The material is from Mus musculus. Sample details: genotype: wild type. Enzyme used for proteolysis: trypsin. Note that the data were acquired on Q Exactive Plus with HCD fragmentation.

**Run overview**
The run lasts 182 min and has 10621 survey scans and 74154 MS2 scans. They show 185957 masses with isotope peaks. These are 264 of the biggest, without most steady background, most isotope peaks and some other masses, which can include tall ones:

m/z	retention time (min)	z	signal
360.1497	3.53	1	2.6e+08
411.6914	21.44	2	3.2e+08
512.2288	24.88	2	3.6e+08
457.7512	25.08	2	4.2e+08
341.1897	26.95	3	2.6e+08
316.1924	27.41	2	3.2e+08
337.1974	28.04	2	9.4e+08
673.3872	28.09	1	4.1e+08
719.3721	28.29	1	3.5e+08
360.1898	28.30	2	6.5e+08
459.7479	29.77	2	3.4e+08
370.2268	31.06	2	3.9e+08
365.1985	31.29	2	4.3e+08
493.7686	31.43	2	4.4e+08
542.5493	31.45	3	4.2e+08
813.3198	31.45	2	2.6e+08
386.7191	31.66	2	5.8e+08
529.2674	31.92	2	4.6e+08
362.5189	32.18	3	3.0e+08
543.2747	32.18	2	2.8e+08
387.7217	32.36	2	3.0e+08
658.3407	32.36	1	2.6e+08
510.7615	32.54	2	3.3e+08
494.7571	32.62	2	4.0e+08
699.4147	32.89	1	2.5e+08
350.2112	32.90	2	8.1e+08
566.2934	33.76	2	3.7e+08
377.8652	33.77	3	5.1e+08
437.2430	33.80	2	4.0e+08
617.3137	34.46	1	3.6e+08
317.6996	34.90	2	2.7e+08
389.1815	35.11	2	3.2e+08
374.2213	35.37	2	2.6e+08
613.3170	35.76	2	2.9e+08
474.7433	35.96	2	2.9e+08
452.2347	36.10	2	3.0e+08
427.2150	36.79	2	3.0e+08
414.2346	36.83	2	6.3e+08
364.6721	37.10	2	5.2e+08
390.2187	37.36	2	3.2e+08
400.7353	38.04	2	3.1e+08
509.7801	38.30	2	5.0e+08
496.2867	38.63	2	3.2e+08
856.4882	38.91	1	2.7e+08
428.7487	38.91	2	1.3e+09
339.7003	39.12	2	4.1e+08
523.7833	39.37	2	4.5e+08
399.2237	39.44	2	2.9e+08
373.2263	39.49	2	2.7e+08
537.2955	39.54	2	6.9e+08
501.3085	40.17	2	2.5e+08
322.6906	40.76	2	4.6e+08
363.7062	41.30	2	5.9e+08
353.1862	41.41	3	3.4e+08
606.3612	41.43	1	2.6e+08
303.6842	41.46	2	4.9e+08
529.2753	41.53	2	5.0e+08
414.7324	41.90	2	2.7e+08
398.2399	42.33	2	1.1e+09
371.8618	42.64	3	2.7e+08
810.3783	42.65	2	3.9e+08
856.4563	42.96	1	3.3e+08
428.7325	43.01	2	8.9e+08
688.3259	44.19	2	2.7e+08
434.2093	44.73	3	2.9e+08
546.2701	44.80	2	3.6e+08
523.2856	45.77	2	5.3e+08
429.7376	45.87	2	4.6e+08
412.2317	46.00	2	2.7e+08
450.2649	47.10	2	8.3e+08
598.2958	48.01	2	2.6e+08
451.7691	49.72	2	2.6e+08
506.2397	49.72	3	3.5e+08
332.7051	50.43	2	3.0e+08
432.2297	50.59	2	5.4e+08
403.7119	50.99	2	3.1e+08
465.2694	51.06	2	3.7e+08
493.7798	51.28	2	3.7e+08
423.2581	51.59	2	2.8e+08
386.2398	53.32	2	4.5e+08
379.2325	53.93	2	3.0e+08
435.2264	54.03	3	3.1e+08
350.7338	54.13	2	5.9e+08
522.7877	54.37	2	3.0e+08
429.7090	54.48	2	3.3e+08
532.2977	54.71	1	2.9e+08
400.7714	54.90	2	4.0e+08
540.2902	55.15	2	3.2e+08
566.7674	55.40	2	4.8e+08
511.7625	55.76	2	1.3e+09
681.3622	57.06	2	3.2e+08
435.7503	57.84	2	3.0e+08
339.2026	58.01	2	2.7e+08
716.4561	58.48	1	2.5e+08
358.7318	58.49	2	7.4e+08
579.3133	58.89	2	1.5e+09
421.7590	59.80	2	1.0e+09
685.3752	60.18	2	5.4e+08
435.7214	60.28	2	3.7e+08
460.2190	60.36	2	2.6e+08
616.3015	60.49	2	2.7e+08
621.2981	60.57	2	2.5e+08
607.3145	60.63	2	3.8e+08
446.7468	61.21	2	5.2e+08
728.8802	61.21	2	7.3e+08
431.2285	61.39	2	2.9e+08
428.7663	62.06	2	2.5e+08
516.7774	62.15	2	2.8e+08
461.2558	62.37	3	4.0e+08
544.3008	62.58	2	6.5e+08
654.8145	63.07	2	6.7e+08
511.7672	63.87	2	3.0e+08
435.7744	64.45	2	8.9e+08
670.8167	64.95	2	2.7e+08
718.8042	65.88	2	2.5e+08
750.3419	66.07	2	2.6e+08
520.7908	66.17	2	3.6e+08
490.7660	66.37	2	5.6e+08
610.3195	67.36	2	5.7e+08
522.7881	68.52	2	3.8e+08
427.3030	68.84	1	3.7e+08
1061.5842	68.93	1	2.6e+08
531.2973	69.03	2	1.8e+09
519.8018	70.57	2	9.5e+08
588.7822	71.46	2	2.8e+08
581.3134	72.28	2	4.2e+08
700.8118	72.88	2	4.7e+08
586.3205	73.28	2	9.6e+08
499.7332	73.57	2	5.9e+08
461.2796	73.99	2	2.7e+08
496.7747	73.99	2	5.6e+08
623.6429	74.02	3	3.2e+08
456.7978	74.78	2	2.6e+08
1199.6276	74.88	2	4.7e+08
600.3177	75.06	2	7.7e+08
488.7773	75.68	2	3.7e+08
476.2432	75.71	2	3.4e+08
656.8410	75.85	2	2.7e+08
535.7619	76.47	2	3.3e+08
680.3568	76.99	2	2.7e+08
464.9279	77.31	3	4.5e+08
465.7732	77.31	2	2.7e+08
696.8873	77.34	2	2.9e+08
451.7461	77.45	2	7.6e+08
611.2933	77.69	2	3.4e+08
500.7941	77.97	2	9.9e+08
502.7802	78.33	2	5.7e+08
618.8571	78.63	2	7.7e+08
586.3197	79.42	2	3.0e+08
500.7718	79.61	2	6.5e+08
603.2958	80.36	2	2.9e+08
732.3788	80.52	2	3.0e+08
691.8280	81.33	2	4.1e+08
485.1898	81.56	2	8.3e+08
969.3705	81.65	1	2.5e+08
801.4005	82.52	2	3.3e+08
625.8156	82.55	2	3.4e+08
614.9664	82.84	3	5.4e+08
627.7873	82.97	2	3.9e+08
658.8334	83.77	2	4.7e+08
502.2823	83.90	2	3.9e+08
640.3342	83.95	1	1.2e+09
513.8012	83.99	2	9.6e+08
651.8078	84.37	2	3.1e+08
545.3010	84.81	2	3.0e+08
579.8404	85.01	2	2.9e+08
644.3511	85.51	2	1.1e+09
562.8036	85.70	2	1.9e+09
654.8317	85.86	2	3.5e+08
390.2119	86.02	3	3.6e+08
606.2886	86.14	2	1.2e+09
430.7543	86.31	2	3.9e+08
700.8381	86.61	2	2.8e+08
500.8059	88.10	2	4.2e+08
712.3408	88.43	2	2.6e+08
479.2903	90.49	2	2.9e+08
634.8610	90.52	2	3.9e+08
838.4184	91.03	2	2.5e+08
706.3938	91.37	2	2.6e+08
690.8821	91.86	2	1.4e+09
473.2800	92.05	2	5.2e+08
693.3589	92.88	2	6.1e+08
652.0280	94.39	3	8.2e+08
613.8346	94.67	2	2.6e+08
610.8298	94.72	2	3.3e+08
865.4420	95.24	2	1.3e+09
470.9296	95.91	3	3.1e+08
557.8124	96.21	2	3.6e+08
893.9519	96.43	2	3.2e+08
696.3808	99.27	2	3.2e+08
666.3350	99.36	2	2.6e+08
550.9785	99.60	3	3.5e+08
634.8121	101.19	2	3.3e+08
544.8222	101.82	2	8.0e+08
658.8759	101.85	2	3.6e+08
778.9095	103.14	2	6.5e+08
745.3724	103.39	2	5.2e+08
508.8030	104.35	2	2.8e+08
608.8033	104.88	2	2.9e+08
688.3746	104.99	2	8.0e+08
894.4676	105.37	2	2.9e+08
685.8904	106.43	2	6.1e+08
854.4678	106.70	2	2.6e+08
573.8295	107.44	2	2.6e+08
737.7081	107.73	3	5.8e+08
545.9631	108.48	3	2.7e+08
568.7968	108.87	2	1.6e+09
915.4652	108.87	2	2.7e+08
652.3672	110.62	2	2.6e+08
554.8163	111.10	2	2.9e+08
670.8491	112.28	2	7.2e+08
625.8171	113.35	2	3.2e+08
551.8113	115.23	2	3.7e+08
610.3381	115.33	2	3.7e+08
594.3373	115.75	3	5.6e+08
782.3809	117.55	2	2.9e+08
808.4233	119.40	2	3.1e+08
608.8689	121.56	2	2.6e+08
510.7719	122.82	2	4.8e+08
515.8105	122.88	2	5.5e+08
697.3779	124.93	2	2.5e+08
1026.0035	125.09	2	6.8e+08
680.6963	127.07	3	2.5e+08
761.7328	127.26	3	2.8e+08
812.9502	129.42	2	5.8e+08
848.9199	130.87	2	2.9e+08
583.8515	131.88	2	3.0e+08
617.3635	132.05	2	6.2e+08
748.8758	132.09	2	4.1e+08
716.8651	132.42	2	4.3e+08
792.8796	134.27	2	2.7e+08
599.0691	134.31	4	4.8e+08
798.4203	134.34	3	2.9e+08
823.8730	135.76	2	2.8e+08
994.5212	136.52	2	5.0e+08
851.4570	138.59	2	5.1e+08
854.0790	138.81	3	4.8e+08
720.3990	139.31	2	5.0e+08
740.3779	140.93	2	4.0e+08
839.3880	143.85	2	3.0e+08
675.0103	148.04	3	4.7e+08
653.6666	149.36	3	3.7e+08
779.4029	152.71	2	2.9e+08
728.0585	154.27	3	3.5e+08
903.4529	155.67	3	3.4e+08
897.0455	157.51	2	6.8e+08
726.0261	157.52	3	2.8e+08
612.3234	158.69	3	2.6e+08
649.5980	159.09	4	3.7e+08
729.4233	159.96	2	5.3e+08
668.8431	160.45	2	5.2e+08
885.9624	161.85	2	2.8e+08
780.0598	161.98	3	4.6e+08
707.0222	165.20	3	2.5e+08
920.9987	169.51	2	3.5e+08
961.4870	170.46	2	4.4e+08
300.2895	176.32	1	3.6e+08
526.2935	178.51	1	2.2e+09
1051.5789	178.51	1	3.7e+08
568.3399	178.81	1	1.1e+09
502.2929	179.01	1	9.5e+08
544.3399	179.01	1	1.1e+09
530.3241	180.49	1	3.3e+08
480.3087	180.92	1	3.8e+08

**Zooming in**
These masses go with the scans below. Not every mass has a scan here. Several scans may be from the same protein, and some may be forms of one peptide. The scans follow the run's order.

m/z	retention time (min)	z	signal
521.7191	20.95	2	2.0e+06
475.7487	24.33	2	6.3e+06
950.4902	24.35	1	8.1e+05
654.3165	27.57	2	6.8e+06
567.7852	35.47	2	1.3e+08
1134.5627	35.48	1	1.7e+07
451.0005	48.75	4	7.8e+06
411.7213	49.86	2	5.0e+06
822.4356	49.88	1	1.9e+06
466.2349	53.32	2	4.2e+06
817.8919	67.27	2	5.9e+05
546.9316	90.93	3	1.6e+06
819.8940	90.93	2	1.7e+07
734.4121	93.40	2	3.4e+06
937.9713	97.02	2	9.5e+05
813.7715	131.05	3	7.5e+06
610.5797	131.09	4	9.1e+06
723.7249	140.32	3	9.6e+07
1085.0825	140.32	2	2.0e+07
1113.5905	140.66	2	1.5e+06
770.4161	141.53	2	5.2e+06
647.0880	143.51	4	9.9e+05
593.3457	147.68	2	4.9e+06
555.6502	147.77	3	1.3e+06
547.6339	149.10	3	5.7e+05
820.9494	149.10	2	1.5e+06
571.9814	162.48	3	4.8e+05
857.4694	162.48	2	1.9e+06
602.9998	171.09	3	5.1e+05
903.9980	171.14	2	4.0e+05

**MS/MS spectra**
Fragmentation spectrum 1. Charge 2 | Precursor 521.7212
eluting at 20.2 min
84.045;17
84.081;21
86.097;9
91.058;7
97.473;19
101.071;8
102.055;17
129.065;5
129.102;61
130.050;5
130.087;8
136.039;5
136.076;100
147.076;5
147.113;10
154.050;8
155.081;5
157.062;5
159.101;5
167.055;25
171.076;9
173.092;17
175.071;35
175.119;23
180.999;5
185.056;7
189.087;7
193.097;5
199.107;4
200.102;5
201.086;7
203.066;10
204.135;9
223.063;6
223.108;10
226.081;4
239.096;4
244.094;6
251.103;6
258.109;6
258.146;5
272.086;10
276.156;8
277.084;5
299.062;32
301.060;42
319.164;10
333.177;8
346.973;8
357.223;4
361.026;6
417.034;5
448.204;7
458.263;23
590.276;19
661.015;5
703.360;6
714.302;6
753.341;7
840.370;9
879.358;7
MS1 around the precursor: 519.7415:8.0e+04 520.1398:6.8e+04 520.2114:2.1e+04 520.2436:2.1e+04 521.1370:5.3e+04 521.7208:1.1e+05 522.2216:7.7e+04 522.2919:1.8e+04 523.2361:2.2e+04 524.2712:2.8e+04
Identified fragments: {"147.11": "y_1 +K", "204.14": "y_2 +G", "333.18": "y_3 +E", "590.28": "y_5 +EQ", "753.34": "y_6 +Y", "840.37": "y_7 +S", "203.07": "b_2 +DS", "129.10": "y_1-18", "130.09": "y_1-17", "185.06": "b_2-18", "272.09": "b_3-18", "175.07": "a_2", "84.05": "imm E-18", "84.08": "imm K-17", "101.07": "imm Q", "102.06": "imm E", "136.08": "imm Y"}
Peptide: DSSYEQEGK
Probability correct: 99%
Source protein: Metabotropic glutamate receptor 8 (Grm8, P47743)

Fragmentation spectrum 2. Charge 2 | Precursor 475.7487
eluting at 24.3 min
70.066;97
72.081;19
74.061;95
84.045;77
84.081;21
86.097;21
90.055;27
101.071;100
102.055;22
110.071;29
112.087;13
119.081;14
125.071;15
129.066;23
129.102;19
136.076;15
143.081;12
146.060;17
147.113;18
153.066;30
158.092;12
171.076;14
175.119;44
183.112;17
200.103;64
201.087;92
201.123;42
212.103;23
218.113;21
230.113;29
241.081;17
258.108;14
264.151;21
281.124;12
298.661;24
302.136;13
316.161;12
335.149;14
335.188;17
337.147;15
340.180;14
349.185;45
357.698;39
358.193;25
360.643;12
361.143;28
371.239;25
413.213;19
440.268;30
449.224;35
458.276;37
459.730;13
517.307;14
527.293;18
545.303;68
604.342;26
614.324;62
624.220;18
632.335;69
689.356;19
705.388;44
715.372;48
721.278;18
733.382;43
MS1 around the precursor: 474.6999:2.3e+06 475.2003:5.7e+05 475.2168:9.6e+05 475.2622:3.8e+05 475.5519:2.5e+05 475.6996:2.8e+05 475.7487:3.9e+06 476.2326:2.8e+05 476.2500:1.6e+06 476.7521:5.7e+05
Identified fragments: {"90.06": "y_1 +A", "218.11": "y_2 +Q", "371.24": "b_3 +RTL", "458.28": "b_4 +S", "545.30": "b_5 +S", "632.34": "b_6 +S", "733.38": "b_7 +T", "200.10": "y_2-18", "201.09": "y_2-17", "302.14": "y_3-17", "527.29": "b_5-18", "264.15": "b_5-18(2+)", "614.32": "b_6-18", "715.37": "b_7-18", "358.19": "b_7-18(2+)", "517.31": "a_5", "604.34": "a_6", "705.39": "a_7", "74.06": "imm T", "84.05": "imm Q-17", "86.10": "imm L/I", "101.07": "imm Q", "112.09": "imm R-17"}
Peptide: RTLSSSTQA
Probability correct: 99%
Source protein: Heat shock cognate 71 kDa protein (Hspa8, P63017) (or a close relative)

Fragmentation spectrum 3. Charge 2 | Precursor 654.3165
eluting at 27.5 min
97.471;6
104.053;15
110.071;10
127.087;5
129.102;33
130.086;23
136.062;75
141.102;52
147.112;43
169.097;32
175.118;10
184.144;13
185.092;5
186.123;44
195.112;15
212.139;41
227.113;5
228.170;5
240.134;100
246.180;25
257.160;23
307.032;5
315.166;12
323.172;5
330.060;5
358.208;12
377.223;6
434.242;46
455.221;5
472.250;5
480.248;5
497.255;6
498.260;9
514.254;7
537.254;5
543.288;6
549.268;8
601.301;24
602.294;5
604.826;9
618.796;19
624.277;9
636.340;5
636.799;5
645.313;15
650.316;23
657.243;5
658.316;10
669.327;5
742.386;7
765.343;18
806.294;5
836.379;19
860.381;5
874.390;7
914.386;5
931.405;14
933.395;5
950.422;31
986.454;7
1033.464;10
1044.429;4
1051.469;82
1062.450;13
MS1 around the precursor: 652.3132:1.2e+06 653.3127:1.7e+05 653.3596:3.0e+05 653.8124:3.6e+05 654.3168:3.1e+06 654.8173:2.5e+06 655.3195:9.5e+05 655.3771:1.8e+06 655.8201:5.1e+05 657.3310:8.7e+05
Identified fragments: {"147.11": "y_1 +K", "246.18": "y_2 +V", "377.22": "y_3 +M", "434.24": "y_4 +G", "549.27": "y_5 +D", "650.32": "y_6 +T", "765.34": "y_7 +D", "836.38": "y_8 +A", "950.42": "y_9 +N", "1051.47": "y_10 +T", "618.80": "y_11(2+) +K[Carbamidomethyl]", "257.16": "b_2 +AK[Carbamidomethyl]", "358.21": "b_3 +T", "472.25": "b_4 +N", "543.29": "b_5 +A", "658.32": "b_6 +D", "874.39": "b_8 +TD", "931.41": "b_9 +G", "1062.45": "b_10 +M", "129.10": "y_1-18", "130.09": "y_1-17", "228.17": "y_2-18", "933.40": "y_9-17", "1033.46": "y_10-18", "240.13": "b_2-17", "455.22": "b_4-17", "914.39": "b_9-17", "645.31": "precursor-18(2+)", "104.05": "imm M"}
Peptide: AK[Carbamidomethyl]TNADTDGMVK
Probability correct: 60%
Other possibilities: [Carbamidomethyl]-AKTNADTDGMVK, probability 10%; another sequence or form, probability 30%
The site of the modification is ambiguous.
Source protein: Dihydrolipoyl dehydrogenase, mitochondrial (Dld, O08749), if the peptide is right

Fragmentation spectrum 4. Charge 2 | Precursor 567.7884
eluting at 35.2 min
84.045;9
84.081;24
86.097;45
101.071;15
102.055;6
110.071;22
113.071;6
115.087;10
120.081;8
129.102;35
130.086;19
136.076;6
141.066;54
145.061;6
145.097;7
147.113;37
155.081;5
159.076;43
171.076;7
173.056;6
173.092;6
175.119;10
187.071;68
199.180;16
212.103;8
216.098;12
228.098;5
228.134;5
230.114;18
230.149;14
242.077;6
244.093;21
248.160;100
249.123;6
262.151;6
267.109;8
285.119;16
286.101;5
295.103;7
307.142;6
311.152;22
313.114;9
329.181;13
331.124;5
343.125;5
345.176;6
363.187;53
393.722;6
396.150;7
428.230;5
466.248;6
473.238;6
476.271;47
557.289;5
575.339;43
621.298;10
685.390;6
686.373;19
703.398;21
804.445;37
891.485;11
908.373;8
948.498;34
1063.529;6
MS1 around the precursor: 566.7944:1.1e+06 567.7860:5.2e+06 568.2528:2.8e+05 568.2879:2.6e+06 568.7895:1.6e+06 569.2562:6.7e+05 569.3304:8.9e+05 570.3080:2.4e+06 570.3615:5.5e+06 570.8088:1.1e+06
Identified fragments: {"147.11": "y_1 +K", "248.16": "y_2 +T", "363.19": "y_3 +D", "476.27": "y_4 +I", "575.34": "y_5 +V", "703.40": "y_6 +Q", "804.45": "y_7 +T", "891.49": "y_8 +S", "948.50": "y_9 +G", "1063.53": "y_10 +D", "187.07": "b_2 +AD", "244.09": "b_3 +G", "331.12": "b_4 +S", "129.10": "y_1-18", "130.09": "y_1-17", "230.15": "y_2-18", "345.18": "y_3-18", "685.39": "y_6-18", "686.37": "y_6-17", "393.72": "y_7-18(2+)", "313.11": "b_4-18", "159.08": "a_2", "216.10": "a_3", "145.06": "int(GS)", "173.06": "int(DG)", "212.10": "int(TQ-18)", "228.13": "int(QV)", "230.11": "int(TQ)", "329.18": "int(TQV)", "84.05": "imm Q-17", "84.08": "imm K-17", "86.10": "imm L/I", "101.07": "imm Q"}
Peptide: ADGSTQVIDTK
Probability correct: 99%
Source protein: Dihydrolipoyl dehydrogenase, mitochondrial (Dld, O08749)

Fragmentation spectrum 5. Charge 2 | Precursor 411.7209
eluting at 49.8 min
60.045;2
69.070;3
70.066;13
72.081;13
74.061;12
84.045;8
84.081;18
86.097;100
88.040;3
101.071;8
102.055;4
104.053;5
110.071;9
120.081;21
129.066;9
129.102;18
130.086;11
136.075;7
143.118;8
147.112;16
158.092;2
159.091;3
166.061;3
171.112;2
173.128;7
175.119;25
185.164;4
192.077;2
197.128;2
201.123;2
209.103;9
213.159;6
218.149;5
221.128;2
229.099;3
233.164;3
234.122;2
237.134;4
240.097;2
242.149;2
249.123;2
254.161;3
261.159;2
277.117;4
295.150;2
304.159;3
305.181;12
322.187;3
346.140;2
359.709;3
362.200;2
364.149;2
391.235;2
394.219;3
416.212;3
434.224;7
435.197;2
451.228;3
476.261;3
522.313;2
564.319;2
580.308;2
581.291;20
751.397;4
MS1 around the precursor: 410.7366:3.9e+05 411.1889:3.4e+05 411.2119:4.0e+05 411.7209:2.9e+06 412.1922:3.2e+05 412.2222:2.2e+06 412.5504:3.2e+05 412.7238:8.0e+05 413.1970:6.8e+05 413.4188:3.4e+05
Identified fragments: {"147.11": "y_1 +K", "218.15": "y_2 +A", "305.18": "y_3 +S", "434.22": "y_4 +Q[Deamidated]", "581.29": "y_5 +F", "751.40": "y_7 +GI", "129.07": "b_2 +AG", "242.15": "b_3 +I", "129.10": "y_1-18", "130.09": "y_1-17", "201.12": "y_2-17", "416.21": "y_4-18", "209.10": "y_4-17(2+)", "101.07": "a_2", "143.12": "int(GI-28)", "171.11": "int(GI)", "233.16": "int(IF-28)", "249.12": "int(FQ[Deamidated]-28)", "261.16": "int(IF)", "277.12": "int(FQ[Deamidated])", "346.14": "int(FQ[Deamidated]S-18)", "364.15": "int(FQ[Deamidated]S)", "60.05": "imm S", "84.08": "imm K-17", "86.10": "imm L/I", "120.08": "imm F"}
Peptide: AGIFQ[Deamidated]SAK
Probability correct: 98%
Source protein: Cytochrome c oxidase subunit 6C (Cox6c, Q9CPQ1)

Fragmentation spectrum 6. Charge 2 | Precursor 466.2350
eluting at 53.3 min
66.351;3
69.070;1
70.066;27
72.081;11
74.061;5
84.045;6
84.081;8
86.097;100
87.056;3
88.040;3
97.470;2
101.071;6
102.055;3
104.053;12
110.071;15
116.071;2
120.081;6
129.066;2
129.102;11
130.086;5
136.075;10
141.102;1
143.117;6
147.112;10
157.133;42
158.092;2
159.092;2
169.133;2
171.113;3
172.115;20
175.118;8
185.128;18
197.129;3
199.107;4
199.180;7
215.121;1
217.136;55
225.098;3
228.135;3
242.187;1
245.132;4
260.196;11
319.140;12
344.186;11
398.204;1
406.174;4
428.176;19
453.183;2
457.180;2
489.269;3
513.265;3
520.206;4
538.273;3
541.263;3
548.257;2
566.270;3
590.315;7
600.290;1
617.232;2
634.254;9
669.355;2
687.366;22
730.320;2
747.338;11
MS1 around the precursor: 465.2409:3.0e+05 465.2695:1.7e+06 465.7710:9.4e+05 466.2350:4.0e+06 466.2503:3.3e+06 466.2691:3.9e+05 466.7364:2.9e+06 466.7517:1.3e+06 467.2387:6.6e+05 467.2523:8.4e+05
Identified fragments: {"319.14": "y_2 +HY", "406.17": "y_3 +S", "520.21": "y_4 +N", "634.25": "y_5 +N", "747.34": "y_6 +L", "185.13": "b_2 +AL", "617.23": "y_5-17", "730.32": "y_6-17", "157.13": "a_2", "453.18": "int(NNSH)", "86.10": "imm L/I", "87.06": "imm N", "110.07": "imm H", "136.08": "imm Y"}
Peptide: ALLNNSHY
Probability correct: 80%
Other possibilities: another sequence or form, probability 20%
Source protein: Dihydrolipoyl dehydrogenase, mitochondrial (Dld, O08749), if the peptide is right

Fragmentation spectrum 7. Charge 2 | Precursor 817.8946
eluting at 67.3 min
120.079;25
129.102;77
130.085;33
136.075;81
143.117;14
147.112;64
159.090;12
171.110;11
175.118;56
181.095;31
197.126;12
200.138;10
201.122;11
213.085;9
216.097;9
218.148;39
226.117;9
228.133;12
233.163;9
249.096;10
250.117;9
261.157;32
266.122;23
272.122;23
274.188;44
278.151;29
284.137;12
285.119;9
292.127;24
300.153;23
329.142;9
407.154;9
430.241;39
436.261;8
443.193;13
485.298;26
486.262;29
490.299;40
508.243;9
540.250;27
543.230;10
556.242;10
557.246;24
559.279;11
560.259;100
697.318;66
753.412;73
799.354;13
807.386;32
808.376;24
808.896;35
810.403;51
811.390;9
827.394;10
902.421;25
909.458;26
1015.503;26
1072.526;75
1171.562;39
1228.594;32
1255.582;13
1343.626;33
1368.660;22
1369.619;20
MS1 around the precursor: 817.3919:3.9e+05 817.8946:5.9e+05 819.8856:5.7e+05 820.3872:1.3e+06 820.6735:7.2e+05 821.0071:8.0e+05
Identified fragments: {"175.12": "y_1 +R", "560.26": "y_4 +PQC[Carbamidomethyl]", "697.32": "y_5 +H", "810.40": "y_6 +L", "909.46": "y_7 +V", "1072.53": "y_8 +Y", "1343.63": "y_11 +DGV", "292.13": "b_2 +YQ", "407.15": "b_3 +D", "543.23": "y_4-17", "808.90": "precursor-18(2+)", "272.12": "int(DGV)", "136.08": "imm Y"}
Peptide: YQDGVYVLHPQC[Carbamidomethyl]R
Probability correct: 99%
Source protein: Protein SERAC1 (Serac1, Q3U213)

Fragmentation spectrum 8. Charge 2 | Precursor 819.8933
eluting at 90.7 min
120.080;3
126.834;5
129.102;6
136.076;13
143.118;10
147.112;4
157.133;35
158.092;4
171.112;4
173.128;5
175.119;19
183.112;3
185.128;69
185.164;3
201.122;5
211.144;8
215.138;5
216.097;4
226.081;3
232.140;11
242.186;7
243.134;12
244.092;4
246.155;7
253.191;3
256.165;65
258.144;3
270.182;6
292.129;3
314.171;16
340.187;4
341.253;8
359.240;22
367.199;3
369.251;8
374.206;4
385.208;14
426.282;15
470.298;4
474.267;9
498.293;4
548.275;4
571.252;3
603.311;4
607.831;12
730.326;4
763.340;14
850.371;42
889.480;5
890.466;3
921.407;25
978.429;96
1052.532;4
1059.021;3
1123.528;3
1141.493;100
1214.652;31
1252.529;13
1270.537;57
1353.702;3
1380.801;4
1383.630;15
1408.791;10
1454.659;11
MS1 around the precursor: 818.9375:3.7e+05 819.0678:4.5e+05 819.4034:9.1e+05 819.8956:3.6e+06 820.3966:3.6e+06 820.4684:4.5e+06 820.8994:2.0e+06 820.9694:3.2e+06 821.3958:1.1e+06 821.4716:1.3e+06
Identified fragments: {"175.12": "y_1 +R", "246.16": "y_2 +A", "359.24": "y_3 +I", "474.27": "y_4 +D", "603.31": "y_5 +E", "763.34": "y_6 +C[Carbamidomethyl]", "850.37": "y_7 +S", "921.41": "y_8 +A", "978.43": "y_9 +G", "1141.49": "y_10 +Y", "571.25": "y_10(2+)", "1270.54": "y_11 +E", "1383.63": "y_12 +L", "1454.66": "y_13 +A", "185.13": "b_2 +AL", "256.17": "b_3 +A", "369.25": "b_4 +L", "498.29": "b_5 +E", "158.09": "y_1-17", "1252.53": "y_11-18", "157.13": "a_2", "341.25": "a_4", "470.30": "a_5", "215.14": "int(LE-28)", "216.10": "int(GAS)", "243.13": "int(LE)", "292.13": "int(YGA)", "314.17": "int(ALE)", "136.08": "imm Y"}
Peptide: ALALEYGASC[Carbamidomethyl]EDIAR
Probability correct: 99%
Source protein: Dihydrolipoyl dehydrogenase, mitochondrial (Dld, O08749)

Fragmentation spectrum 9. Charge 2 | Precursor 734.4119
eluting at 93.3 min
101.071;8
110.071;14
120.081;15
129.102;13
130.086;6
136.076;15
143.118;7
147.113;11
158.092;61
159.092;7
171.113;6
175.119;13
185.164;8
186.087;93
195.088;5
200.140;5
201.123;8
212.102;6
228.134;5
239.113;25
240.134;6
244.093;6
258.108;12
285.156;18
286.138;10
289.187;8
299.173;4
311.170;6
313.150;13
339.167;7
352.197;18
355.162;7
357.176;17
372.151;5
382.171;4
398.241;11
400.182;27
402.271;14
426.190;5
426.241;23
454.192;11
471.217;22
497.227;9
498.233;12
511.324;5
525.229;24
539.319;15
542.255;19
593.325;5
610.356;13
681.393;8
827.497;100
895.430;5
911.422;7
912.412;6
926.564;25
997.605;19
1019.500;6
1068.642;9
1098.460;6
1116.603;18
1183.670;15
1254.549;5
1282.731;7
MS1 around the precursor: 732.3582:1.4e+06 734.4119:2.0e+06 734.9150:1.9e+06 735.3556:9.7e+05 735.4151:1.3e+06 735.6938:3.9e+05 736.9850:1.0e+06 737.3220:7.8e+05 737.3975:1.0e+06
Identified fragments: {"147.11": "y_1 +K", "289.19": "y_3 +AA", "402.27": "y_4 +I", "827.50": "y_8", "926.56": "y_9 +V", "997.61": "y_10 +A", "1068.64": "y_11 +A", "1183.67": "y_12 +D", "1282.73": "y_13 +V", "186.09": "b_2 +[Carbamidomethyl]-GA", "285.16": "b_3 +V", "400.18": "b_4 +D", "471.22": "b_5 +A", "542.26": "b_6 +A", "129.10": "y_1-18", "130.09": "y_1-17", "200.14": "y_2-18", "201.12": "y_2-17", "382.17": "b_4-18", "158.09": "a_2", "143.12": "int(AV-28)", "171.11": "int(AV)", "228.13": "int(NI)", "258.11": "int(DAA)", "286.14": "int(AVD)", "313.15": "int(PTN)", "357.18": "int(AVDA)", "539.32": "int(PTNII)", "610.36": "int(PTNIIA)"}
Peptide: [Carbamidomethyl]-GAVDAAVPTNIIAAK
Probability correct: 65%
Other possibilities: another sequence or form, probability 35%
Source protein: V-type proton ATPase subunit H (Atp6v1h, Q8BVE3), if the peptide is right

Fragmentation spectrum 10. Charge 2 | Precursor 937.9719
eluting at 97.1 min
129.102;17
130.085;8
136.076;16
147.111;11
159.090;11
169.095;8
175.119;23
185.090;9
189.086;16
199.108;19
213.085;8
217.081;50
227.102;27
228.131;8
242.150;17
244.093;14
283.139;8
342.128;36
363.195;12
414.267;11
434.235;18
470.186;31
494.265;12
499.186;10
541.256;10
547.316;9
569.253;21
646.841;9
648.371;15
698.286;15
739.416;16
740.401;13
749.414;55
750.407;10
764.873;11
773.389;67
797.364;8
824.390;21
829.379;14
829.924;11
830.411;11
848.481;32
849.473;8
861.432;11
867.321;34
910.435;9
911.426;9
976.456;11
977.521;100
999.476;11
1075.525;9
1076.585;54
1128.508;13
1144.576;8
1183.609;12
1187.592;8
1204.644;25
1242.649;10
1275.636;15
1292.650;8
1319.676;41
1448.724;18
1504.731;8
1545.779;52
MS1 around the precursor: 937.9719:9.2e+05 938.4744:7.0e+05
Identified fragments: {"175.12": "y_1 +R", "363.20": "y_3 +ST", "434.24": "y_4 +A", "547.32": "y_5 +L", "648.37": "y_6 +T", "749.41": "y_7 +T", "848.48": "y_8 +V", "977.52": "y_9 +E", "1076.59": "y_10 +V", "1204.64": "y_11 +Q", "1319.68": "y_12 +D", "1448.72": "y_13 +E", "1545.78": "y_14 +P", "773.39": "y_14(2+)", "829.92": "y_15(2+) +L", "217.08": "b_2 +SE", "764.87": "y_14-17(2+)", "189.09": "a_2", "199.11": "int(PE-28)", "227.10": "int(PE)", "228.13": "int(QV)", "244.09": "int(DQ)", "342.13": "int(PED)", "470.19": "int(PEDQ)", "569.25": "int(PEDQV)"}
Peptide: SELPEDQVEVTTLASTR
Probability correct: 99%
Source protein: Diacylglycerol lipase-alpha (Dagla, Q6WQJ1)

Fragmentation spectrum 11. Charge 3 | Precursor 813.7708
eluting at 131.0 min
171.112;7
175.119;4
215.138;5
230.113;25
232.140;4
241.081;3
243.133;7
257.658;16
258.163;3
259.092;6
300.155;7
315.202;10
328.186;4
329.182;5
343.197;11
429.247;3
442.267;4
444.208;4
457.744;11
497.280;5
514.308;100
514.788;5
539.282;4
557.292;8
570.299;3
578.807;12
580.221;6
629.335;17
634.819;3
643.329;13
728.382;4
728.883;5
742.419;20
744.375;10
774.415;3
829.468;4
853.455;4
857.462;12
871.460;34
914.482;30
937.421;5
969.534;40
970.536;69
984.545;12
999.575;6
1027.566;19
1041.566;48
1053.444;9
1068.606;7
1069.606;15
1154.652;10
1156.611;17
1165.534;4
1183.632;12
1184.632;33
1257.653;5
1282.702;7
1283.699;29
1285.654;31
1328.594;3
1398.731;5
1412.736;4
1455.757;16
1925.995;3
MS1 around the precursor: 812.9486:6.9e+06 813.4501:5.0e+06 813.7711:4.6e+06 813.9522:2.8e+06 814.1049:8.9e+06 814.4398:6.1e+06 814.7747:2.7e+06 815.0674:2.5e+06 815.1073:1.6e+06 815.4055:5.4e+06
Identified fragments: {"175.12": "y_1 +R", "232.14": "y_2 +G", "514.31": "y_4 +PK[Carbamidomethyl]", "257.66": "y_4(2+)", "629.34": "y_5 +D", "742.42": "y_6 +L", "871.46": "y_7 +E", "984.55": "y_8 +I", "1041.57": "y_9 +G", "1154.65": "y_10 +L", "1283.70": "y_11 +E", "1412.74": "y_12 +E", "744.38": "b_6", "857.46": "b_7 +L", "914.48": "b_8 +G", "457.74": "b_8(2+)", "1027.57": "b_9 +L", "1156.61": "b_10 +E", "578.81": "b_10(2+)", "1285.65": "b_11 +E", "643.33": "b_11(2+)", "1398.73": "b_12 +L", "1455.76": "b_13 +G", "728.38": "b_13(2+)", "1926.00": "b_17", "497.28": "y_4-17", "853.46": "y_7-18", "570.30": "b_10-17(2+)", "634.82": "b_11-17(2+)", "829.47": "a_7", "999.58": "a_9", "1257.65": "a_11", "171.11": "int(LG)", "215.14": "int(LE-28)", "230.11": "int(TQ)", "241.08": "int(EE-18)", "243.13": "int(LE)", "259.09": "int(EE)", "300.16": "int(GLE)", "728.88": "b_13(2+) M+1"}
Peptide: RPFTQNLGLEELGIELDPK[Carbamidomethyl]GR
Probability correct: 75%
Other possibilities: another sequence or form, probability 25%
Source protein: Dihydrolipoyl dehydrogenase, mitochondrial (Dld, O08749), if the peptide is right

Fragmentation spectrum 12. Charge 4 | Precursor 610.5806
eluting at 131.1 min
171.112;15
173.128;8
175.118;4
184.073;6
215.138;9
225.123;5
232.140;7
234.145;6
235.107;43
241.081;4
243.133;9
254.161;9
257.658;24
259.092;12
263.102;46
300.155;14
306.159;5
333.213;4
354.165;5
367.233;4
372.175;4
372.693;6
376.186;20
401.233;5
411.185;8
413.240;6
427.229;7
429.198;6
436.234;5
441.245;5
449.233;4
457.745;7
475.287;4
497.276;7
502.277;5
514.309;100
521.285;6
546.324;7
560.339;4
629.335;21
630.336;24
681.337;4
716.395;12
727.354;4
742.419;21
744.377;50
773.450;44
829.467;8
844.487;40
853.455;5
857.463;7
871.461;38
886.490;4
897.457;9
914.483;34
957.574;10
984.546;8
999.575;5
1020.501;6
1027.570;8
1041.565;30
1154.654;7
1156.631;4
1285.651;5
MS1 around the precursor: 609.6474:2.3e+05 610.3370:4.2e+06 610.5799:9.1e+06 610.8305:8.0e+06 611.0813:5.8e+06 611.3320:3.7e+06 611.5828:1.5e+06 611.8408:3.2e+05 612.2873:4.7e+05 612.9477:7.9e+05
Identified fragments: {"175.12": "y_1 +R", "232.14": "y_2 +G", "514.31": "y_4 +PK[Carbamidomethyl]", "257.66": "y_4(2+)", "629.34": "y_5 +D", "742.42": "y_6 +L", "871.46": "y_7 +E", "436.23": "y_7(2+)", "984.55": "y_8 +I", "1041.57": "y_9 +G", "521.29": "y_9(2+)", "1154.65": "y_10 +L", "254.16": "b_2 +RP", "401.23": "b_3 +F", "502.28": "b_4 +T", "630.34": "b_5 +Q", "744.38": "b_6 +N", "372.69": "b_6(2+)", "857.46": "b_7 +L", "914.48": "b_8 +G", "457.75": "b_8(2+)", "1027.57": "b_9 +L", "1285.65": "b_11 +EE", "853.46": "y_7-18", "427.23": "y_7-18(2+)", "727.35": "b_6-17", "897.46": "b_8-17", "449.23": "b_8-17(2+)", "829.47": "a_7", "886.49": "a_8", "999.58": "a_9", "171.11": "int(LG)", "215.14": "int(LE-28)", "225.12": "int(LE-18)", "241.08": "int(EE-18)", "243.13": "int(LE)", "259.09": "int(EE)", "300.16": "int(GLE)", "354.17": "int(LEE-18)", "372.18": "int(LEE)", "413.24": "int(LGLE)", "429.20": "int(GLEE)"}
Peptide: RPFTQNLGLEELGIELDPK[Carbamidomethyl]GR
Probability correct: 75%
Other possibilities: another sequence or form, probability 25%
Source protein: Dihydrolipoyl dehydrogenase, mitochondrial (Dld, O08749), if the peptide is right

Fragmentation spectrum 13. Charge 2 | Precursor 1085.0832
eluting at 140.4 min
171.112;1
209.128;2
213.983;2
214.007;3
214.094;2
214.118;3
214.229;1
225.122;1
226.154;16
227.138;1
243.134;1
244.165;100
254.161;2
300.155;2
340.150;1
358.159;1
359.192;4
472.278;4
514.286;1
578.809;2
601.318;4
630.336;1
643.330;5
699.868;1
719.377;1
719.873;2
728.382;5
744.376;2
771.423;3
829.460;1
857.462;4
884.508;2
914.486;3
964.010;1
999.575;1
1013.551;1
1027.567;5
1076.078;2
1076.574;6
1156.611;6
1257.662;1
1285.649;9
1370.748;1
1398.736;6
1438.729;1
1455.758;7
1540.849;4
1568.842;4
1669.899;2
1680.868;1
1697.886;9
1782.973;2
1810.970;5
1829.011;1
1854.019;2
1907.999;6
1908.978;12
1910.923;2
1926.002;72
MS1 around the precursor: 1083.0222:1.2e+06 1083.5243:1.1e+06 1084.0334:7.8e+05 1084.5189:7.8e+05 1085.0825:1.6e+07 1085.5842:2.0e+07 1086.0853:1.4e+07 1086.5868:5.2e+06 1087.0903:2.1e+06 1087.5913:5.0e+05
Identified fragments: {"244.17": "y_2 +PK", "359.19": "y_3 +D", "472.28": "y_4 +L", "601.32": "y_5 +E", "771.42": "y_7 +GI", "884.51": "y_8 +L", "1013.55": "y_9 +E", "254.16": "b_2 +RP", "630.34": "b_5 +FTQ", "744.38": "b_6 +N", "857.46": "b_7 +L", "914.49": "b_8 +G", "1027.57": "b_9 +L", "514.29": "b_9(2+)", "1156.61": "b_10 +E", "578.81": "b_10(2+)", "1285.65": "b_11 +E", "643.33": "b_11(2+)", "1398.74": "b_12 +L", "699.87": "b_12(2+)", "1455.76": "b_13 +G", "728.38": "b_13(2+)", "1568.84": "b_14 +I", "1697.89": "b_15 +E", "1810.97": "b_16 +L", "1926.00": "b_17 +D", "226.15": "y_2-18", "227.14": "y_2-17", "1438.73": "b_13-17", "719.38": "b_13-18(2+)", "719.87": "b_13-17(2+)", "1680.87": "b_15-17", "1908.00": "b_17-18", "1908.98": "b_17-17", "999.58": "a_9", "1257.66": "a_11", "1370.75": "a_12", "1540.85": "a_14", "1669.90": "a_15", "1782.97": "a_16", "1076.08": "precursor-18(2+)", "1076.57": "precursor-17(2+)", "171.11": "int(LG)", "225.12": "int(LE-18)", "243.13": "int(LE)", "300.16": "int(GLE)", "340.15": "int(ELD-18)", "358.16": "int(ELD)"}
Peptide: RPFTQNLGLEELGIELDPK
Probability correct: 99%
Source protein: Dihydrolipoyl dehydrogenase, mitochondrial (Dld, O08749)

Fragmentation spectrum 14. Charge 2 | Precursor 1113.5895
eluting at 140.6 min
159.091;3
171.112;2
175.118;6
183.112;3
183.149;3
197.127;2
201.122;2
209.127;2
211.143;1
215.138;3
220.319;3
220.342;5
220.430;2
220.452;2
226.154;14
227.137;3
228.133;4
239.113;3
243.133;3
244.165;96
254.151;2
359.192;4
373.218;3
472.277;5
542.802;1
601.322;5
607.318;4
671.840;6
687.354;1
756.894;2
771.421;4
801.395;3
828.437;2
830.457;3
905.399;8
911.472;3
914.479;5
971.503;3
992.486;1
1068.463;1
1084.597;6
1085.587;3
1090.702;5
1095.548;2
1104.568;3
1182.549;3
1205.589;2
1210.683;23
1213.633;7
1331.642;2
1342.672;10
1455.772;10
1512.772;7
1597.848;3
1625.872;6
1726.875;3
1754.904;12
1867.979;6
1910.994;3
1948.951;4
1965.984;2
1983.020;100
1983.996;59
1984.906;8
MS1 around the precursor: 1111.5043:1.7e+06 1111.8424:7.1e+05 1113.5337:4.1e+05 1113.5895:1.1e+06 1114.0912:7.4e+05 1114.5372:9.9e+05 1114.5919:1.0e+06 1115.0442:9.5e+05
Identified fragments: no ion series assigned
Peptide: not identified

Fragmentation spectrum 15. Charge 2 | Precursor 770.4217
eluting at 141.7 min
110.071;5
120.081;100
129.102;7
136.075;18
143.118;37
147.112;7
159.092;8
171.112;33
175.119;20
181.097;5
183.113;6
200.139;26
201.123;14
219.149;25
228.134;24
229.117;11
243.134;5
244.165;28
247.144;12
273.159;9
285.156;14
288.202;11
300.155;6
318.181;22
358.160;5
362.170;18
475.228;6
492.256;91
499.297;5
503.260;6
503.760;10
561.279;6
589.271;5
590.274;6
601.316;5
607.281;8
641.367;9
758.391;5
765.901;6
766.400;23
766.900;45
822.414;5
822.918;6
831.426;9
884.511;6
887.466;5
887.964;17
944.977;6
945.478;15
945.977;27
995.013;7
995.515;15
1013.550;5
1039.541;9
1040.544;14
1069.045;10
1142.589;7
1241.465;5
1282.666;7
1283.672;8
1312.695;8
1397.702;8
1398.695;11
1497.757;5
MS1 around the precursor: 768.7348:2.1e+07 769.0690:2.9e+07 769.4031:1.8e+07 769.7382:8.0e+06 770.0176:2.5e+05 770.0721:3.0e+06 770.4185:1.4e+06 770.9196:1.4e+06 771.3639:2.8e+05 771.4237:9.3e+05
Against scan 13, this peptide measures about 629.32 Da lighter. Recurring here: scan 13's y_2, y_5, y_8 and y_9. Shifted by that mass: scan 13's b_7 to 228.13 (b_2 here), b_8 to 285.16 (b_3 here).
Identified fragments: {"147.11": "y_1 +K", "244.17": "y_2 +P", "601.32": "y_5 +ELD", "884.51": "y_8 +LGI", "1013.55": "y_9 +E", "1142.59": "y_10 +E", "1312.70": "y_12 +GL", "228.13": "b_2 +NL", "285.16": "b_3 +G", "129.10": "y_1-18", "200.14": "a_2"}
Peptide: NLGLEELGIELDPK
Probability correct: 90%
Source protein: Dihydrolipoyl dehydrogenase, mitochondrial (Dld, O08749)

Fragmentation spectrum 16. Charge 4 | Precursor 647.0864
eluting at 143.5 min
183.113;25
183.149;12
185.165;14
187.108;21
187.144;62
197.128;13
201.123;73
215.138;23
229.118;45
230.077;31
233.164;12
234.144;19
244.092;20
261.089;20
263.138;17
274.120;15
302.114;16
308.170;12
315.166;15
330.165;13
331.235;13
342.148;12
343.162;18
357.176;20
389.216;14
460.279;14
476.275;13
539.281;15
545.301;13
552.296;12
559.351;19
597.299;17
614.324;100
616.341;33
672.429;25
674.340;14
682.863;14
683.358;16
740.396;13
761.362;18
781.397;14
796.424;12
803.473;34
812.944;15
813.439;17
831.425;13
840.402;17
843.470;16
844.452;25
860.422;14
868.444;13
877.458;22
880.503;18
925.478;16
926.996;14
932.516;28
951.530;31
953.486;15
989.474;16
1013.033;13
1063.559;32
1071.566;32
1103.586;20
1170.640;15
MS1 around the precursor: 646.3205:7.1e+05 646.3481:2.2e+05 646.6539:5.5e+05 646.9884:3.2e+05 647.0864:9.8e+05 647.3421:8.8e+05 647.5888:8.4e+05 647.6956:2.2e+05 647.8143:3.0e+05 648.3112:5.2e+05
Identified fragments: no ion series assigned
Peptide: no peptide assigned

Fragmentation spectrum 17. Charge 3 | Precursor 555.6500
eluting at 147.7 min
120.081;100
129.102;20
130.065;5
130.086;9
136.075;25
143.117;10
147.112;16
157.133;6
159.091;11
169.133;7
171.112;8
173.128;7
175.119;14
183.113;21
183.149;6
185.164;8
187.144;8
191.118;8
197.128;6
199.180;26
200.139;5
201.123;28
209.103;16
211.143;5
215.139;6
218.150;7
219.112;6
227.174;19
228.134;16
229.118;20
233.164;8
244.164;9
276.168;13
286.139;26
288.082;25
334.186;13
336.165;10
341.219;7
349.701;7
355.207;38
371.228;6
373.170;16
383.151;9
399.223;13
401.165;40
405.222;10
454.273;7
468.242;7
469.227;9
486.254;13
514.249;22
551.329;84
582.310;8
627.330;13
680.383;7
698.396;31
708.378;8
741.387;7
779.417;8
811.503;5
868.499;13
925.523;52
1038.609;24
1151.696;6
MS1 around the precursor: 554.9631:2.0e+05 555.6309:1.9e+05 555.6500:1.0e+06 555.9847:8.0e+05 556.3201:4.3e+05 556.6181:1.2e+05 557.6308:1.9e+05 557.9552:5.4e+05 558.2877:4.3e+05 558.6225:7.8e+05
Identified fragments: {"147.11": "y_1 +K", "218.15": "y_2 +A", "355.21": "y_3 +H", "454.27": "y_4 +V", "551.33": "y_5 +P", "276.17": "y_5(2+)", "698.40": "y_6 +F", "349.70": "y_6(2+)", "868.50": "y_8 +GL", "925.52": "y_9 +G", "1038.61": "y_10 +L", "1151.70": "y_11 +I", "229.12": "b_2 +LD", "286.14": "b_3 +G", "401.17": "b_4 +D", "514.25": "b_5 +I", "627.33": "b_6 +I", "129.10": "y_1-18", "130.09": "y_1-17", "200.14": "y_2-18", "383.15": "b_4-18", "201.12": "a_2", "373.17": "a_4", "486.25": "a_5", "143.12": "int(LG-28)", "169.13": "int(PV-28)", "171.11": "int(LG)", "197.13": "int(PV)", "199.18": "int(II-28)", "209.10": "int(HA)", "227.17": "int(II)", "228.13": "int(LGG)", "288.08": "int(DGD)", "334.19": "int(PVH)", "341.22": "int(ILGG)", "399.22": "int(GDII)", "405.22": "int(PVHA)", "120.08": "imm F"}
Peptide: LDGDIILGGLFPVHAK
Probability correct: 99%
Source protein: Metabotropic glutamate receptor 8 (Grm8, P47743)

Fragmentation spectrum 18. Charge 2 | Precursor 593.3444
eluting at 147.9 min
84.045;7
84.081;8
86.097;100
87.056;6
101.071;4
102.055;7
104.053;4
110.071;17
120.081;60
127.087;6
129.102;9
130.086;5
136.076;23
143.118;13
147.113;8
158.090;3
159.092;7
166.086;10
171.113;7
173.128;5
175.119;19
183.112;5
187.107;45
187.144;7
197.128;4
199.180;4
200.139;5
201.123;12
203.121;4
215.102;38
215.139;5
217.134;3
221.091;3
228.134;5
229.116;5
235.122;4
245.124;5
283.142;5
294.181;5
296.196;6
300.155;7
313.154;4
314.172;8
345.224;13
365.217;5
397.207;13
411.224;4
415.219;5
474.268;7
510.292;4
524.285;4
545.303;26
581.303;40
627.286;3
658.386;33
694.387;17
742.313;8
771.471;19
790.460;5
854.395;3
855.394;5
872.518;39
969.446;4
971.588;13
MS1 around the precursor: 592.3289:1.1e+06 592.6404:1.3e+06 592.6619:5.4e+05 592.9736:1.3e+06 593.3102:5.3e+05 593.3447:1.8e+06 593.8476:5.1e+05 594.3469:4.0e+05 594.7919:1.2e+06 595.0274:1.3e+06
Identified fragments: {"175.12": "y_1 +R", "345.22": "y_3 +GL", "474.27": "y_4 +E", "545.30": "y_5 +A", "658.39": "y_6 +L", "771.47": "y_7 +L", "872.52": "y_8 +T", "971.59": "y_9 +V", "215.10": "b_2 +DV", "314.17": "b_3 +V", "415.22": "b_4 +T", "158.09": "y_1-17", "397.21": "b_4-18", "510.29": "b_5-18", "187.11": "a_2", "143.12": "int(GL-28)", "171.11": "int(GL)", "173.13": "int(VT-28)", "183.11": "int(VT-18)", "187.14": "int(TL-28)", "197.13": "int(TL-18)", "201.12": "int(VT)", "215.14": "int(TL)", "300.16": "int(EGL)", "84.05": "imm E-18", "86.10": "imm L/I", "102.06": "imm E"}
Peptide: DVVTLLAEGLR
Probability correct: 99%
Source protein: Branched-chain alpha-ketoacid dehydrogenase kinase (Bckdk, O55028)

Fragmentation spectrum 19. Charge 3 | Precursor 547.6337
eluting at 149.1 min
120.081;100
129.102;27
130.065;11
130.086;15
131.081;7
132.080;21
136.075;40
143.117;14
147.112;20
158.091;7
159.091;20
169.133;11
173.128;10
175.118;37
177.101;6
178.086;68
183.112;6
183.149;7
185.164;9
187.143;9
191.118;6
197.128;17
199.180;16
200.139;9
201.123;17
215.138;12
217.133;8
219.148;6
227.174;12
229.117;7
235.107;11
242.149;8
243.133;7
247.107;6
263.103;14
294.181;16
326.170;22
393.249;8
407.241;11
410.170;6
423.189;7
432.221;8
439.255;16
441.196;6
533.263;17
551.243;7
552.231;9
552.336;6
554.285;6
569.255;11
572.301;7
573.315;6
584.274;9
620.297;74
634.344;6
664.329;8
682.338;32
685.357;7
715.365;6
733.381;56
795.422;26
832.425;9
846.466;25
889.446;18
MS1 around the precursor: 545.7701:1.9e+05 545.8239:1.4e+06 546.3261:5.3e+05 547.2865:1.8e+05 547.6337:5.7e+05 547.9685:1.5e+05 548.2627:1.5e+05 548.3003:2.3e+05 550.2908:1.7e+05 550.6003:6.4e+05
Identified fragments: {"175.12": "y_1 +R", "432.22": "y_3 +QE", "533.26": "y_4 +T", "620.30": "y_5 +S", "733.38": "y_6 +L", "846.47": "y_7 +L", "569.26": "b_5", "682.34": "b_6 +L", "795.42": "b_7 +L", "158.09": "y_1-17", "715.37": "y_6-18", "423.19": "b_4-17", "551.24": "b_5-18", "552.23": "b_5-17", "664.33": "b_6-18", "326.17": "int(PVE)", "439.26": "int(PVEL)", "441.20": "int(DPVE)", "552.34": "int(PVELL)"}
Peptide: QDPVELLLLSTQER
Probability correct: 99%
Source protein: Diacylglycerol lipase-alpha (Dagla, Q6WQJ1)

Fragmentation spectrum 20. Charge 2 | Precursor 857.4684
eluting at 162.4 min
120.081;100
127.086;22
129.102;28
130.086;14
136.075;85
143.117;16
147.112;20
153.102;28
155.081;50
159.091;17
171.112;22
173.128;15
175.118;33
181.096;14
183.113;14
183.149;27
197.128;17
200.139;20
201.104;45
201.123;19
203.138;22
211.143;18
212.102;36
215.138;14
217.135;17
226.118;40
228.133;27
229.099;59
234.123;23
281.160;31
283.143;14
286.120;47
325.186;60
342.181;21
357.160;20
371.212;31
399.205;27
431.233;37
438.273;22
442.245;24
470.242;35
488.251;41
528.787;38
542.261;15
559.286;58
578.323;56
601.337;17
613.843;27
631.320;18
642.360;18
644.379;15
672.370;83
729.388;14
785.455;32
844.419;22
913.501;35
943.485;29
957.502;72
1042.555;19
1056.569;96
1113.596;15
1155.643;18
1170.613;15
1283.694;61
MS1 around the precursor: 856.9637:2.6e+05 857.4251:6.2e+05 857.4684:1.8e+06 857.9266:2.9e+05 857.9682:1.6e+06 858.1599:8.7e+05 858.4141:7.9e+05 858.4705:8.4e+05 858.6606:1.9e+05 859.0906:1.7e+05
Identified fragments: {"203.14": "y_2 +LA", "431.23": "y_4 +PM", "488.25": "y_5 +G", "559.29": "y_6 +A", "1042.56": "y_11", "1113.60": "y_12 +A", "211.14": "b_2 +IP", "325.19": "b_3 +N", "438.27": "b_4 +I", "601.34": "b_5 +Y", "672.37": "b_6 +A", "785.46": "b_7 +I", "957.50": "b_9 +GD", "1056.57": "b_10 +V", "1155.64": "b_11 +V", "1283.69": "b_13 +AG", "183.15": "a_2", "644.38": "a_6", "226.12": "int(AGP)", "228.13": "int(VAG)", "286.12": "int(GPM)", "342.18": "int(PML)", "357.16": "int(AGPM)", "399.21": "int(GPML)", "136.08": "imm Y"}
Peptide: IPNIYAIGDVVAGPMLA
Probability correct: 99%
Source protein: Dihydrolipoyl dehydrogenase, mitochondrial (Dld, O08749)

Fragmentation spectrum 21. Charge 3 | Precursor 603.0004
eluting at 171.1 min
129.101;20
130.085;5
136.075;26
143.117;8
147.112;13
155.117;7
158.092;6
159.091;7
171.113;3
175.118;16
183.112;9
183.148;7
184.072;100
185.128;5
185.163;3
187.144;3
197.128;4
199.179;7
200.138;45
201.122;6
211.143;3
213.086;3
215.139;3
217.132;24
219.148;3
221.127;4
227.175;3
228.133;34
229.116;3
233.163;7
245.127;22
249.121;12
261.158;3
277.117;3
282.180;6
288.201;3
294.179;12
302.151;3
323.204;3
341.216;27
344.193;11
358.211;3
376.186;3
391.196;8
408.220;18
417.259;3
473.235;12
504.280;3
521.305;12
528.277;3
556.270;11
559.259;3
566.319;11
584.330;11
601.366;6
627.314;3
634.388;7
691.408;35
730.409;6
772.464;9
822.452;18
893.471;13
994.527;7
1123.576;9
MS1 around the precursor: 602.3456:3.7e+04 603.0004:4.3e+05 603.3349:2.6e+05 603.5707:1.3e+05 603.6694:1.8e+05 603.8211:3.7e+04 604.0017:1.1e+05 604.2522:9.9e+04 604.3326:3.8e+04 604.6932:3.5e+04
Identified fragments: {"147.11": "y_1 +K", "294.18": "y_2 +F", "408.22": "y_3 +N", "521.31": "y_4 +L", "261.16": "y_4(2+)", "634.39": "y_5 +L", "691.41": "y_6 +G", "822.45": "y_7 +M", "994.53": "y_9 +TA", "1123.58": "y_10 +E", "228.13": "b_2 +NL", "341.22": "b_3 +I", "129.10": "y_1-18", "130.09": "y_1-17", "391.20": "y_3-17", "504.28": "y_4-17", "323.20": "b_3-18", "200.14": "a_2", "302.15": "int(MGL)", "344.19": "int(PFV)", "358.21": "int(IPF)", "376.19": "int(FVE)", "473.24": "int(PFVE)"}
Peptide: NLIPFVETAMGLLNFK
Probability correct: 99%
Source protein: Citramalyl-CoA lyase, mitochondrial (Clybl, Q8R4N0)

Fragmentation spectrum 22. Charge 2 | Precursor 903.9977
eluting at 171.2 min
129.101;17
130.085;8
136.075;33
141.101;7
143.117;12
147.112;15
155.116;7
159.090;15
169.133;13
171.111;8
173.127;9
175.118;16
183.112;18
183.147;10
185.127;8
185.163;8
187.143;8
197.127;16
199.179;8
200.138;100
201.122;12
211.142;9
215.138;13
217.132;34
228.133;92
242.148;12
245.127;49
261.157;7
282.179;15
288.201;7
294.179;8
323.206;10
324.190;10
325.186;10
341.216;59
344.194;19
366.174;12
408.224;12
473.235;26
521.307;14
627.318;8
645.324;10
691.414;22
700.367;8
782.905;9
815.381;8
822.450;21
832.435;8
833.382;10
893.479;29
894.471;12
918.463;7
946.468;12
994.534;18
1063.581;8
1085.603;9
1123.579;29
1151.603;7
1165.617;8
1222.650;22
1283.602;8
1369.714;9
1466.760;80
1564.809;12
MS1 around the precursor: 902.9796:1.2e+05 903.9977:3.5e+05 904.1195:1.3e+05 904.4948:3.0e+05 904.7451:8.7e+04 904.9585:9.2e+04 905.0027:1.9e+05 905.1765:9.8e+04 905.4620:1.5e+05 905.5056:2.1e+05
Same neutral mass as scan 21, in a different charge state and at about the same time. Shared peaks include that scan's y_1, y_2, y_3, y_4, y_6, y_7, y_9 and y_10.
Identified fragments: {"147.11": "y_1 +K", "294.18": "y_2 +F", "408.22": "y_3 +N", "521.31": "y_4 +L", "691.41": "y_6 +GL", "822.45": "y_7 +M", "893.48": "y_8 +A", "994.53": "y_9 +T", "1123.58": "y_10 +E", "1222.65": "y_11 +V", "1369.71": "y_12 +F", "1466.76": "y_13 +P", "228.13": "b_2 +NL", "341.22": "b_3 +I", "129.10": "y_1-18", "130.09": "y_1-17", "323.21": "b_3-18", "324.19": "b_3-17", "200.14": "a_2", "143.12": "int(GL-28)", "171.11": "int(GL)", "183.15": "int(IP-28)", "211.14": "int(IP)", "217.13": "int(PF-28)", "245.13": "int(PF)", "344.19": "int(PFV)", "473.24": "int(PFVE)", "645.32": "int(PFVETA)"}
Peptide: NLIPFVETAMGLLNFK
Probability correct: 99%
Source protein: Citramalyl-CoA lyase, mitochondrial (Clybl, Q8R4N0)

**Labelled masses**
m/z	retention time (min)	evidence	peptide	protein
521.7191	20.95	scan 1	DSSYEQEGK	Grm8
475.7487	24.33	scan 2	RTLSSSTQA	Hspa8 (or a close relative)
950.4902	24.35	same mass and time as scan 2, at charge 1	RTLSSSTQA	Hspa8 (or a close relative)
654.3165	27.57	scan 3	AK[Carbamidomethyl]TNADTDGMVK (uncertain)	Dld, if the peptide is right
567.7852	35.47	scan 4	ADGSTQVIDTK	Dld
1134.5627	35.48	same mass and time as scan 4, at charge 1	ADGSTQVIDTK	Dld
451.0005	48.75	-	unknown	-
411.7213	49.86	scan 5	AGIFQ[Deamidated]SAK	Cox6c
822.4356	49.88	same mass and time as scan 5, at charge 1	AGIFQ[Deamidated]SAK	Cox6c
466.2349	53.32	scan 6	ALLNNSHY (uncertain)	Dld, if the peptide is right
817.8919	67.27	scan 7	YQDGVYVLHPQC[Carbamidomethyl]R	Serac1
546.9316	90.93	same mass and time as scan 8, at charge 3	ALALEYGASC[Carbamidomethyl]EDIAR	Dld
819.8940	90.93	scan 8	ALALEYGASC[Carbamidomethyl]EDIAR	Dld
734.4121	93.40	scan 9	[Carbamidomethyl]-GAVDAAVPTNIIAAK (uncertain)	Atp6v1h, if the peptide is right
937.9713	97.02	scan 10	SELPEDQVEVTTLASTR	Dagla
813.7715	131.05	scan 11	RPFTQNLGLEELGIELDPK[Carbamidomethyl]GR (uncertain)	Dld, if the peptide is right
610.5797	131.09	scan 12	RPFTQNLGLEELGIELDPK[Carbamidomethyl]GR (uncertain)	Dld, if the peptide is right
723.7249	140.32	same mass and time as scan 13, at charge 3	RPFTQNLGLEELGIELDPK	Dld
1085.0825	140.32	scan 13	RPFTQNLGLEELGIELDPK	Dld
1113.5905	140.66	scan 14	unknown	-
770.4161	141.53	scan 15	NLGLEELGIELDPK	Dld
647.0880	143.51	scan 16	unknown	-
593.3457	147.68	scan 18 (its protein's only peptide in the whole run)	DVVTLLAEGLR	Bckdk (rests on one peptide)
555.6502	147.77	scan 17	LDGDIILGGLFPVHAK	Grm8
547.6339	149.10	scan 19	QDPVELLLLSTQER	Dagla
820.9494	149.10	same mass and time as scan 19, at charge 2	QDPVELLLLSTQER	Dagla
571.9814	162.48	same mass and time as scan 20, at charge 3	IPNIYAIGDVVAGPMLA	Dld
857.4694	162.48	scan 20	IPNIYAIGDVVAGPMLA	Dld
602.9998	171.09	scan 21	NLIPFVETAMGLLNFK	Clybl
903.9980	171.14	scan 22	NLIPFVETAMGLLNFK	Clybl

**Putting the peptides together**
- Scans 1 and 17: 2 peptides of Metabotropic glutamate receptor 8 (Grm8, P47743). These scans cover residues 42-57 and 393-401 of its 908 residues.
- Scans 4, 8, 13, 15 and 20: 5 peptides of Dihydrolipoyl dehydrogenase, mitochondrial (Dld, O08749). These scans cover residues 167-177, 316-334, 347-363 and 468-482 of its 509 residues. Scans 3, 6, 11 and 12 may belong here too.
- Scans 10 and 19: 2 peptides of Diacylglycerol lipase-alpha (Dagla, Q6WQJ1). These scans cover residues 566-582 and 754-767 of its 1044 residues.